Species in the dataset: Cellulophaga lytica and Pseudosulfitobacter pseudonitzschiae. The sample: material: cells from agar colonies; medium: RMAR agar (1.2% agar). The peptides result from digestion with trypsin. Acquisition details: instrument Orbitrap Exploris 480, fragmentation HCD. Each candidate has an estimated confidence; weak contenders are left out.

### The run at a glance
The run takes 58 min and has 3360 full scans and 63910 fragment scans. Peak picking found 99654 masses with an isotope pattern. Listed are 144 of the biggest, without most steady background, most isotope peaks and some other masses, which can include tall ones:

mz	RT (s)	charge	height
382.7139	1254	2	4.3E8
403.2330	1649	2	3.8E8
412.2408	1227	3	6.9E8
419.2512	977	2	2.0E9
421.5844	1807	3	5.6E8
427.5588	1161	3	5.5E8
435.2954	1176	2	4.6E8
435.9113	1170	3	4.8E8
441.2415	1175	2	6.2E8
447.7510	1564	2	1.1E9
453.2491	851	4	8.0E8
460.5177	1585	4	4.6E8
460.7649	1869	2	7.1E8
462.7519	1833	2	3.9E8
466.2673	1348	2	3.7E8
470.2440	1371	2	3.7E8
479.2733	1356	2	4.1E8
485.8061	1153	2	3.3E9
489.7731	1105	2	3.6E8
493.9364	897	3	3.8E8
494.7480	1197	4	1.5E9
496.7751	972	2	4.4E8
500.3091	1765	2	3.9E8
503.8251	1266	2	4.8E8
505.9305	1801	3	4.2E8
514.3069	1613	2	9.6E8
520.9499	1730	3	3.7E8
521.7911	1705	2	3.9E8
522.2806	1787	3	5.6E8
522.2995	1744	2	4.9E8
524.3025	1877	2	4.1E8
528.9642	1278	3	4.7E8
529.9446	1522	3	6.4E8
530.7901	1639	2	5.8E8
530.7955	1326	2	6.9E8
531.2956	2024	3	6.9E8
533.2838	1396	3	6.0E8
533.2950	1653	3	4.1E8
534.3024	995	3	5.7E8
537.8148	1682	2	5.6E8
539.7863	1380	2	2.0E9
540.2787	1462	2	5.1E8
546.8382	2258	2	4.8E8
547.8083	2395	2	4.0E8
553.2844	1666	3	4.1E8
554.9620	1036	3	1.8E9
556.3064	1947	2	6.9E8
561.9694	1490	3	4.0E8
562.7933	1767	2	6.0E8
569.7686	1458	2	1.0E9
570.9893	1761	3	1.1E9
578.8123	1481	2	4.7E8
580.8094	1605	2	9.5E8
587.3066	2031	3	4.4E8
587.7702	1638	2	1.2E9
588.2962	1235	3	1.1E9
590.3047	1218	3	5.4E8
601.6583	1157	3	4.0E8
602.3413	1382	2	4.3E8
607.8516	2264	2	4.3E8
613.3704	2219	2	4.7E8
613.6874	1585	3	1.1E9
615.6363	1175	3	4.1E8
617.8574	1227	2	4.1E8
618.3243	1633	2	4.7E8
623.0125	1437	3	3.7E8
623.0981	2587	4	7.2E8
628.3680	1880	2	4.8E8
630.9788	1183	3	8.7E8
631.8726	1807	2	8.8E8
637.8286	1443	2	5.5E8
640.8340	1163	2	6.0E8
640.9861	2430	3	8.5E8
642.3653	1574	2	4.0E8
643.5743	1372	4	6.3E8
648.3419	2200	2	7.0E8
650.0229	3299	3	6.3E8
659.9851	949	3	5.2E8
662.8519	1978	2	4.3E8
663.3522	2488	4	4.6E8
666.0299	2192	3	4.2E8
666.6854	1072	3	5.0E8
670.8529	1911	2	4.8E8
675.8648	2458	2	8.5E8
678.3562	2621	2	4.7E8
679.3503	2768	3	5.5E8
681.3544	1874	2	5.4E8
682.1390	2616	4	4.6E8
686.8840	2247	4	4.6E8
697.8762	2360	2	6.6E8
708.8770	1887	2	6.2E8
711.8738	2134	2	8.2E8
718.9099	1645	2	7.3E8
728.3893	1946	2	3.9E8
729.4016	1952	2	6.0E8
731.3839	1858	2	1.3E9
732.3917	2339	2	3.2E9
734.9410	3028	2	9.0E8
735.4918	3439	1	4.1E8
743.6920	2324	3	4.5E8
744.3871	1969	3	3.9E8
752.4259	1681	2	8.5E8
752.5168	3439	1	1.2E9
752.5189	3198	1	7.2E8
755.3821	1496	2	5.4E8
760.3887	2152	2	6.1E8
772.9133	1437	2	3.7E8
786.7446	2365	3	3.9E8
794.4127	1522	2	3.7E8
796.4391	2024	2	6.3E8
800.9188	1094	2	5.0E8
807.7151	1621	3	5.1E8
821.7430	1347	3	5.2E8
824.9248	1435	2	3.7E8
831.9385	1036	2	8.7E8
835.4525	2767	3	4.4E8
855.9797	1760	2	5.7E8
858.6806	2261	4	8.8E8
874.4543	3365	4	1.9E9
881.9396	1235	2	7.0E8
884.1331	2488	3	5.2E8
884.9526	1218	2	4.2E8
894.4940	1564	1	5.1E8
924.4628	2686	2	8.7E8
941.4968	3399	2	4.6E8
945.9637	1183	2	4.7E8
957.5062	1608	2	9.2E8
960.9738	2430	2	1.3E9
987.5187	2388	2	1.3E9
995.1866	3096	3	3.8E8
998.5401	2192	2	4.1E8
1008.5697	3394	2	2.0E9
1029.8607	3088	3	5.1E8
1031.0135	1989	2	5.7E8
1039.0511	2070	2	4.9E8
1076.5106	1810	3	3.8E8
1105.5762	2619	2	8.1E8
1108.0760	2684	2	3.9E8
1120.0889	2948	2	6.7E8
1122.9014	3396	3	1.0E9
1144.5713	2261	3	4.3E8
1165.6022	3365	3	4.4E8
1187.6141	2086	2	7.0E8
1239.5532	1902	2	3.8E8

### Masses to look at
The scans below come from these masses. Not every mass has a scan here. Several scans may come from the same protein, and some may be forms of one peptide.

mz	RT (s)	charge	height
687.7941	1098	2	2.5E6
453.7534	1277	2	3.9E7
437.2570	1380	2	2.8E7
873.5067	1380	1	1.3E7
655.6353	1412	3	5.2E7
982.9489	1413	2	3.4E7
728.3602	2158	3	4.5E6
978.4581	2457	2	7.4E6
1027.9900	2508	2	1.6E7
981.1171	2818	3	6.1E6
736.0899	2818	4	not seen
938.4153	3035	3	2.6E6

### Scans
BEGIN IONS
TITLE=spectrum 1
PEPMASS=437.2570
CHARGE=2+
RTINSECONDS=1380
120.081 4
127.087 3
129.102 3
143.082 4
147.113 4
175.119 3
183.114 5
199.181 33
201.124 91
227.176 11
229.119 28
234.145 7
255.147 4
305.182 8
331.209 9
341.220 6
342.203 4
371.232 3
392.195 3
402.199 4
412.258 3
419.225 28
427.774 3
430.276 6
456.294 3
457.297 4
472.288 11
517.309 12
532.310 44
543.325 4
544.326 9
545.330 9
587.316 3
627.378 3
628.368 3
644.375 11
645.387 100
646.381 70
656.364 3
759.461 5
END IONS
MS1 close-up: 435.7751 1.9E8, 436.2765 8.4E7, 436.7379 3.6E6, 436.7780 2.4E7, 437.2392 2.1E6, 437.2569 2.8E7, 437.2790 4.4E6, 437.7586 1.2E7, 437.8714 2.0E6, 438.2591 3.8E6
Rank 1: DLLINASK 99%
From: Xylose isomerase domain-containing protein TIM barrel (Celly_1666, F0RAT4)
Marked peaks: y1 (147.113); y2 (234.145); y3 (305.182); y4 (419.225); y5 (532.310); y6 (645.387); b2 (229.119); b3 (342.203); y1-H2O (129.102); y4-NH3 (402.199); y6-H2O (627.378); y6-NH3 (628.368); y7-NH3++ (371.232); a2 (201.124); internal-LL-CO (199.181); internal-LL (227.176); internal-LIN (341.220); internal-LINA (412.258)

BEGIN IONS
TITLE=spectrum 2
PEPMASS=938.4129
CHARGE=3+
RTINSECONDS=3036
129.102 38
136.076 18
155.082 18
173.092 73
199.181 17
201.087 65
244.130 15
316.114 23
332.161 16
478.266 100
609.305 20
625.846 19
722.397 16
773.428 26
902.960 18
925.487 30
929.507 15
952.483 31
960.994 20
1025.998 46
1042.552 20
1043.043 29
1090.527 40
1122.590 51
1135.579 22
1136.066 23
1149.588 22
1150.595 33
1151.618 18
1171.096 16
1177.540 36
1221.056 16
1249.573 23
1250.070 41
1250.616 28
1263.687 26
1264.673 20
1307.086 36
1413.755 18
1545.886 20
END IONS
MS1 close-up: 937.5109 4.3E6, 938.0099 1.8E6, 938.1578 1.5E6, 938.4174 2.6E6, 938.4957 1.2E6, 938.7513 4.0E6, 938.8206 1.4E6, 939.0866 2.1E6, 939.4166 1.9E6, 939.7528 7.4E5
Rank 1: AEDGSC[+71.0371]EDMYDIYKGITELMPYAK 90%
From: Xylose isomerase domain-containing protein TIM barrel (Celly_1666, F0RAT4)
Marked peaks: y4 (478.266); y5 (609.305); y6 (722.397); y8 (952.483); y10 (1122.590); y11++ (625.846); y12 (1413.755); y15++ (902.960); y17++ (1025.998); y18++ (1090.527); y19++ (1177.540); y20++ (1221.056); y21++ (1249.573); y22++ (1307.086); b2 (201.087); b3 (316.114); y1-H2O (129.102); a2 (173.092); internal-PYA (332.161); Y immonium (136.076); y21++ 13C (1250.070)

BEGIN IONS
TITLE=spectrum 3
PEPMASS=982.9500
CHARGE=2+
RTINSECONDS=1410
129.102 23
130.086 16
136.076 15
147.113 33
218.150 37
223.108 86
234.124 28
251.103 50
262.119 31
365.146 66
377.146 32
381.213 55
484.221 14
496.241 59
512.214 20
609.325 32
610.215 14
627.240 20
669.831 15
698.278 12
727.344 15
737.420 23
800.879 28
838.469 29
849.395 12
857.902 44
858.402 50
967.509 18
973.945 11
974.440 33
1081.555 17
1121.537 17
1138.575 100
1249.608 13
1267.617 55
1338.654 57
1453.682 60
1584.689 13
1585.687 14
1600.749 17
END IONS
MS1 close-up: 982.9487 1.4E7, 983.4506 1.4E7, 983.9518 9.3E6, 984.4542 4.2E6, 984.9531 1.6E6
Rank 1: SYNFDAEGNETKIDYAK 99%
From: Xylose isomerase domain-containing protein TIM barrel (Celly_1666, F0RAT4)
Marked peaks: y1 (147.113); y2 (218.150); y3 (381.213); y4 (496.241); y5 (609.325); y6 (737.420); y7 (838.469); y8 (967.509); y9 (1081.555); y10 (1138.575); y11 (1267.617); y12 (1338.654); y12++ (669.831); y13 (1453.682); y13++ (727.344); y14 (1600.749); y14++ (800.879); y15++ (857.902); b2 (251.103); b3 (365.146); b4 (512.214); b5 (627.240); b6 (698.278); b14 (1584.689); y1-H2O (129.102); y1-NH3 (130.086); y10-NH3 (1121.537); y11-H2O (1249.608); b5-NH3 (610.215); a2 (223.108); a4 (484.221); prec-H2O++ (973.945); prec-NH3++ (974.440); internal-NF-CO (234.124); internal-NF (262.119); internal-NFD (377.146); Y immonium (136.076); y15++ 13C (858.402); b14 13C (1585.687)

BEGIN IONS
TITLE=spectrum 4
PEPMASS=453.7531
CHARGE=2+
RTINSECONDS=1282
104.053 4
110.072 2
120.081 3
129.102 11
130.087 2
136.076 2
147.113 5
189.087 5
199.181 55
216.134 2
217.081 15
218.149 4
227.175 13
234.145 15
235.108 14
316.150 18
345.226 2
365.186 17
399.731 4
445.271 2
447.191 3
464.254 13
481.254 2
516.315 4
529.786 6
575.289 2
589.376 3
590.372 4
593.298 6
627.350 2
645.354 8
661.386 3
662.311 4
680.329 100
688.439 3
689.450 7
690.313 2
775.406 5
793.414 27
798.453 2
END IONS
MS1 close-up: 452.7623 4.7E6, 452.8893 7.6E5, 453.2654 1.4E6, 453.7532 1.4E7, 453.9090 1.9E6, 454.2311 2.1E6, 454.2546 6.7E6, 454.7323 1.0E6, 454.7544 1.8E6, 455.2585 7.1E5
Rank 1: LLSEVMSK 99%
From: Xylose isomerase domain-containing protein TIM barrel (Celly_1666, F0RAT4)
Marked peaks: y1 (147.113); y2 (234.145); y3 (365.186); y4 (464.254); y5 (593.298); y6 (680.329); y7 (793.414); b2 (227.175); y1-H2O (129.102); y1-NH3 (130.087); y2-H2O (216.134); y5-H2O (575.289); y7-H2O (775.406); a2 (199.181); internal-SE-CO (189.087); internal-SE (217.081); internal-SEV (316.150); internal-SEVM (447.191); M immonium (104.053)

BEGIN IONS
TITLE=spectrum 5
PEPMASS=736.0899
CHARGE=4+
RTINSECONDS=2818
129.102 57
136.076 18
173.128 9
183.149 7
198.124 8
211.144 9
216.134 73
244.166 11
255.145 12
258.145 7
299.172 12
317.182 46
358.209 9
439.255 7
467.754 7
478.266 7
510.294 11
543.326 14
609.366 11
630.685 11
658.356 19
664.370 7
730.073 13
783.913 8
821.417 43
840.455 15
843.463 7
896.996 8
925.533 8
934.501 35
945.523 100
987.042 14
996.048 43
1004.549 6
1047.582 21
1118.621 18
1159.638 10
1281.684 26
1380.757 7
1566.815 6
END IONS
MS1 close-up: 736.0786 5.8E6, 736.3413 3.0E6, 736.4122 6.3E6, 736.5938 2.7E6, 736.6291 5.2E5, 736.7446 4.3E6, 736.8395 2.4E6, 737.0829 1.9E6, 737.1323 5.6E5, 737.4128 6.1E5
Rank 1: KAEDGSC[+71.0371]EDMYDIYKGITELMPYAK 60%
From: Xylose isomerase domain-containing protein TIM barrel (Celly_1666, F0RAT4), if the peptide is right
Marked peaks: y4 (478.266); y14++ (821.417); y1-H2O (129.102); Y immonium (136.076)
Apparently also in the isolation window: SKTPIIDAVYAILYDGKNPK, 3+, precursor 736.08. Ions: b2 (216.134); y2 (244.166); b3 (317.182); y3 (358.209); y5 (543.326); y6 (658.356); b9 (925.533); y8 (934.501); y9 (1047.582); y10 (1118.621); b11 (1159.638); y11 (1281.684); y12 (1380.757); y14 (1566.815)

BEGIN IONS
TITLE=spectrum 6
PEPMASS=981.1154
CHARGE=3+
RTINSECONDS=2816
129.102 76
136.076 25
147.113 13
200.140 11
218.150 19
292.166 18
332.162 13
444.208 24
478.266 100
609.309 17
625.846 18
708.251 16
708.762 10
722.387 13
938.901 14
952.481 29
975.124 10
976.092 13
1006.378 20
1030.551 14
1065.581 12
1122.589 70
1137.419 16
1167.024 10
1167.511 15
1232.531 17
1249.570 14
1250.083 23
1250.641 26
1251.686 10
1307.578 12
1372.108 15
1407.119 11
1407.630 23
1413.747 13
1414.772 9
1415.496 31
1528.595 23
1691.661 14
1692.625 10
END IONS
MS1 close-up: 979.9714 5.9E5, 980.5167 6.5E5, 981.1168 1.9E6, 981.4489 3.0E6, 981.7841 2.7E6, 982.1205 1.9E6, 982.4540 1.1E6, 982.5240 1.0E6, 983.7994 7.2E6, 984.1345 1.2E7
Compared with scan 2, this peptide measures about 128.11 Da heavier. Shared peaks include scan 2's y4, y5, y6, y8, y10, y11++, y12 and y21++.
Rank 1: KAEDGSC[+71.0371]EDMYDIYKGITELMPYAK 90%
From: Xylose isomerase domain-containing protein TIM barrel (Celly_1666, F0RAT4)
Marked peaks: y1 (147.113); y2 (218.150); y4 (478.266); y5 (609.309); y6 (722.387); y8 (952.481); y10 (1122.589); y11++ (625.846); y12 (1413.747); y21++ (1249.570); y24++ (1407.119); b2 (200.140); b4 (444.208); b9 (1006.378); b10 (1137.419); b12 (1415.496); b12++ (708.251); b13 (1528.595); b14 (1691.661); b16++ (938.901); b20++ (1167.024); b21++ (1232.531); y1-H2O (129.102); prec-H2O+++ (975.124); internal-YK (292.166); internal-PYA (332.162); Y immonium (136.076); y24++ 13C (1407.630)

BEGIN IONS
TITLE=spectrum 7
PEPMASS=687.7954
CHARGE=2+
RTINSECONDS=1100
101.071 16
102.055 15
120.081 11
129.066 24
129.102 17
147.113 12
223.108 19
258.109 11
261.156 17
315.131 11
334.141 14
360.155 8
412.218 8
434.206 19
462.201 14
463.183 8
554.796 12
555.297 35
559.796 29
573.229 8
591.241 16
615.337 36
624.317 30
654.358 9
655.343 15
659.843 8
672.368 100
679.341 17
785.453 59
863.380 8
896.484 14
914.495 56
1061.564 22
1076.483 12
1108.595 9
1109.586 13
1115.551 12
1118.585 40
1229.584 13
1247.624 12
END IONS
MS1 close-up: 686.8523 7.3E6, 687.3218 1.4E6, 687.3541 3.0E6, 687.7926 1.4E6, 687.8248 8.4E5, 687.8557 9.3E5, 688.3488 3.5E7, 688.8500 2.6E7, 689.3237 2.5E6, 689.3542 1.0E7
Rank 1: SYNFDAEGNETK 60%
From: Xylose isomerase domain-containing protein TIM barrel (Celly_1666, F0RAT4), if the peptide is right
Marked peaks: y1 (147.113); y8 (863.380); y1-H2O (129.102); a2 (223.108); E immonium (102.055); F immonium (120.081)
Apparently also in the isolation window: GAEGFEIGPKENK, 2+, precursor 688.35. Ions: b2 (129.066); b3 (258.109); y2 (261.156); b4 (315.131); b5 (462.201); b6 (591.241); y6 (672.368); y7 (785.453); y8 (914.495); y9 (1061.564); y10 (1118.585); b12 (1229.584); y11 (1247.624)

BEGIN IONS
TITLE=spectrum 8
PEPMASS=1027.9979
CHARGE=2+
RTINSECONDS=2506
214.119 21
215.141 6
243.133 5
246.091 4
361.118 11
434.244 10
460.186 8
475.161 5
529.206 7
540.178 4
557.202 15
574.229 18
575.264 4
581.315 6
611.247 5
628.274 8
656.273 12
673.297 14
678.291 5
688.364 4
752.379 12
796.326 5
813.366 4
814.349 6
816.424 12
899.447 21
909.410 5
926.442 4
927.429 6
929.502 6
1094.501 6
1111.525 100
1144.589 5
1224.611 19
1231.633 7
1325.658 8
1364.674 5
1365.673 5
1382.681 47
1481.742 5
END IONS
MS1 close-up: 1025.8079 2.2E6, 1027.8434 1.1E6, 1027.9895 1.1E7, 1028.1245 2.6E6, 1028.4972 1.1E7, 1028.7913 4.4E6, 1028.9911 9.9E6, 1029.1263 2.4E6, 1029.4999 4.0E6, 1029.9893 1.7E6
Rank 1: VNMDNVGTLPDFGNFC[+71.0371]IK 90%
From: Xylose isomerase domain-containing protein TIM barrel (Celly_1666, F0RAT4)
Marked peaks: y3 (434.244); y4 (581.315); y6 (752.379); y7 (899.447); y9 (1111.525); y10 (1224.611); y11 (1325.658); y12 (1382.681); y13 (1481.742); b2 (214.119); b4 (460.186); b5 (574.229); b6 (673.297); y9-NH3 (1094.501); y12-H2O (1364.674); b5-NH3 (557.202); b6-NH3 (656.273); b8-NH3 (814.349); b9-H2O (926.442); b9-NH3 (927.429); internal-TL (215.141); internal-NM (246.091); internal-NMD (361.118); internal-NMDN (475.161); internal-PDFGNF (678.291); y12-H2O 13C (1365.673)

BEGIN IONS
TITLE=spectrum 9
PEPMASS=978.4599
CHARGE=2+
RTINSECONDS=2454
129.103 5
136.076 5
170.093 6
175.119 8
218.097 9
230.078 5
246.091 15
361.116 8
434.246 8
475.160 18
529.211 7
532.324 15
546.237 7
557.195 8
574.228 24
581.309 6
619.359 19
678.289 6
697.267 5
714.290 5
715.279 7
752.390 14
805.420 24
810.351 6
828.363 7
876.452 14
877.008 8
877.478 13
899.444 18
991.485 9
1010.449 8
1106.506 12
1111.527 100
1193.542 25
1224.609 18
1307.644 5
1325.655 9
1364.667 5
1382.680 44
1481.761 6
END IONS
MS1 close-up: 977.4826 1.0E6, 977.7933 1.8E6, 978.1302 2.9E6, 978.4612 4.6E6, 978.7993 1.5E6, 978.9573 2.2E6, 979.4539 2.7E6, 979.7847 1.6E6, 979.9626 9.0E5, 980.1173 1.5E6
Compared with scan 8, this peptide measures about 99.08 Da lighter. Recurring here: that scan's y3, y4, y7, y9, y10, y11, y12 and y13. Moved by the same mass: scan 8's b4 to 361.116 (b3 here), b5 to 475.160 (b4 here), b6 to 574.228 (b5 here).
Rank 1: NMDNVGTLPDFGNFC[+71.0371]IK 90%
From: Xylose isomerase domain-containing protein TIM barrel (Celly_1666, F0RAT4)
Marked peaks: y3 (434.246); y4 (581.309); y7 (899.444); y9 (1111.527); y10 (1224.609); y11 (1325.655); y12 (1382.680); y13 (1481.761); b2 (246.091); b3 (361.116); b4 (475.160); b5 (574.228); y1-H2O (129.103); y11-H2O (1307.644); y12-H2O (1364.667); b5-NH3 (557.195); b7-H2O (714.290); b7-NH3 (715.279); b8-NH3 (828.363); a2 (218.097); a5 (546.237); internal-DN (230.078); internal-PDFGNF (678.289)

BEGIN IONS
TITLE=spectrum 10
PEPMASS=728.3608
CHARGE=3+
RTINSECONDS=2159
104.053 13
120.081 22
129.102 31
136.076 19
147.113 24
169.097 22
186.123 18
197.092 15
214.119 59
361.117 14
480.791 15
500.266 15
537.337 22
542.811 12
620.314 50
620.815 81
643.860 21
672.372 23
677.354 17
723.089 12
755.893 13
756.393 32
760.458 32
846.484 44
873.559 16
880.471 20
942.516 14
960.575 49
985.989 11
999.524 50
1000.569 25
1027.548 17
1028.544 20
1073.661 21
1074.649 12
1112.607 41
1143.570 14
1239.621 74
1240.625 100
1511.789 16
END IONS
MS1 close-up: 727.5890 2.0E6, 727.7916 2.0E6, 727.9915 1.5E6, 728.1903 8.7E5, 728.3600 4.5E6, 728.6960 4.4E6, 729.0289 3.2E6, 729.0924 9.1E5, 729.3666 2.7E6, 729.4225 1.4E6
Compared with scan 8, this peptide measures about 128.08 Da heavier. Shared peaks include scan 8's b2. Moved by the same mass: that scan's y6 to 880.471 (y7 here), y7 to 1027.548 (y8 here), y9 to 1239.621 (y10 here).
Rank 1: VNMDNVGTLPDFGNFC[+71.0371]IKK 90%
From: Xylose isomerase domain-containing protein TIM barrel (Celly_1666, F0RAT4)
Marked peaks: y1 (147.113); y7 (880.471); y8 (1027.548); y10 (1239.621); y10++ (620.314); y13++ (755.893); b2 (214.119); y1-H2O (129.102); b2-NH3 (197.092); a2 (186.123); internal-NMD (361.117); M immonium (104.053); F immonium (120.081); y8 13C (1028.544); y10 13C (1240.625)

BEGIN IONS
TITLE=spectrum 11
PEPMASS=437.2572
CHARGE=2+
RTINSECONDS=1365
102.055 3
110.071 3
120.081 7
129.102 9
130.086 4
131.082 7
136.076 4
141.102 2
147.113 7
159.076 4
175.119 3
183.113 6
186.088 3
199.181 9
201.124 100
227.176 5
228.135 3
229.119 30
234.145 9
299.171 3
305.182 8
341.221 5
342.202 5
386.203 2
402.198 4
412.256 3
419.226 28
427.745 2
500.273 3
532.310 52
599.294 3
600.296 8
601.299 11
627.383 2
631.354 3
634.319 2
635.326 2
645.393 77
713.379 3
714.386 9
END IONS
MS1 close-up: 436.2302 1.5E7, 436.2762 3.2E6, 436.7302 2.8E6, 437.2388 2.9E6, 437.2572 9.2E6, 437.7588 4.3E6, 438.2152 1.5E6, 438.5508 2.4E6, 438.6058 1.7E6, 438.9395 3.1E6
Same precursor as scan 1 and at about the same time. Recurring here: scan 1's b2, b3, y1, y2, y3, y4, y5 and y6.
Rank 1: DLLINASK 99%
From: Xylose isomerase domain-containing protein TIM barrel (Celly_1666, F0RAT4)
Marked peaks: y1 (147.113); y2 (234.145); y3 (305.182); y4 (419.226); y5 (532.310); y6 (645.393); b2 (229.119); b3 (342.202); y1-H2O (129.102); y1-NH3 (130.086); y4-NH3 (402.198); y6-H2O (627.383); a2 (201.124); internal-AS-CO (131.082); internal-AS (159.076); internal-NA (186.088); internal-LL-CO (199.181); internal-LL (227.176); internal-IN (228.135); internal-INA (299.171); internal-LIN (341.221); internal-INAS (386.203); internal-LINA (412.256)

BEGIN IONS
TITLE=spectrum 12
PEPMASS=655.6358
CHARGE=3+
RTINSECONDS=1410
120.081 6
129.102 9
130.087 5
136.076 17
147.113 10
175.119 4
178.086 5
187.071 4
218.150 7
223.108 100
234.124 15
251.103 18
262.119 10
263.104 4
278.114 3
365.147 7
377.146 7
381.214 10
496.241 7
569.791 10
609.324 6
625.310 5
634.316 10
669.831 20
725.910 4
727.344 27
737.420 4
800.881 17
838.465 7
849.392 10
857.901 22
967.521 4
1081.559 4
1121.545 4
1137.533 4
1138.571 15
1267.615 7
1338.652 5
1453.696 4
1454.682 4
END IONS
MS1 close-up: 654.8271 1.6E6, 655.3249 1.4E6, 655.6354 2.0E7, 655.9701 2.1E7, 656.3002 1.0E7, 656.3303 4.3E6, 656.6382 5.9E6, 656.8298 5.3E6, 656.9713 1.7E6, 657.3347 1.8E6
Same neutral mass as scan 3, in a different charge state and at about the same time. Shared peaks include scan 3's y10, y11, y12, y12++, y13, y13++, y14++ and y15++.
Rank 1: SYNFDAEGNETKIDYAK 99%
From: Xylose isomerase domain-containing protein TIM barrel (Celly_1666, F0RAT4)
Marked peaks: y1 (147.113); y2 (218.150); y3 (381.214); y4 (496.241); y5 (609.324); y6 (737.420); y7 (838.465); y9 (1081.559); y10 (1138.571); y10++ (569.791); y11 (1267.615); y11++ (634.316); y12 (1338.652); y12++ (669.831); y13 (1453.696); y13++ (727.344); y14++ (800.881); y15++ (857.901); b2 (251.103); b3 (365.147); y1-H2O (129.102); y1-NH3 (130.087); y10-NH3 (1121.545); y11-H2O++ (625.310); y15-NH3++ (849.392); a2 (223.108); internal-DA (187.071); internal-NF-CO (234.124); internal-NF (262.119); internal-FD (263.104); internal-YN (278.114); internal-NFD (377.146); F immonium (120.081); Y immonium (136.076)

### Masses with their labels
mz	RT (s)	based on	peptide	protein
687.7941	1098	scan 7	SYNFDAEGNETK (uncertain)	Xylose isomerase domain-containing protein TIM barrel (F0RAT4), if the peptide is right
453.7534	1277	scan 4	LLSEVMSK	Xylose isomerase domain-containing protein TIM barrel (F0RAT4)
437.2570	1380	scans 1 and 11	DLLINASK	Xylose isomerase domain-containing protein TIM barrel (F0RAT4)
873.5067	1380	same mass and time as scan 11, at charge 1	DLLINASK	Xylose isomerase domain-containing protein TIM barrel (F0RAT4)
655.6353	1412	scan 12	SYNFDAEGNETKIDYAK	Xylose isomerase domain-containing protein TIM barrel (F0RAT4)
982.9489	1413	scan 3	SYNFDAEGNETKIDYAK	Xylose isomerase domain-containing protein TIM barrel (F0RAT4)
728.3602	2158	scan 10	VNMDNVGTLPDFGNFC[+71.0371]IKK	Xylose isomerase domain-containing protein TIM barrel (F0RAT4)
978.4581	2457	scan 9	NMDNVGTLPDFGNFC[+71.0371]IK	Xylose isomerase domain-containing protein TIM barrel (F0RAT4)
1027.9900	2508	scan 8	VNMDNVGTLPDFGNFC[+71.0371]IK	Xylose isomerase domain-containing protein TIM barrel (F0RAT4)
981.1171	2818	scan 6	KAEDGSC[+71.0371]EDMYDIYKGITELMPYAK	Xylose isomerase domain-containing protein TIM barrel (F0RAT4)
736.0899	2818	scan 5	KAEDGSC[+71.0371]EDMYDIYKGITELMPYAK (uncertain)	Xylose isomerase domain-containing protein TIM barrel (F0RAT4), if the peptide is right
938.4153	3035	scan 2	AEDGSC[+71.0371]EDMYDIYKGITELMPYAK	Xylose isomerase domain-containing protein TIM barrel (F0RAT4)

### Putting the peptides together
- Scans 1, 2, 3, 4, 6, 8, 9, 10, 11 and 12: 8 peptides of Xylose isomerase domain-containing protein TIM barrel (Celly_1666, F0RAT4). These scans cover residues 213-263, 269-285 and 319-326 of its 329 residues. Scans 5 and 7 may belong here too.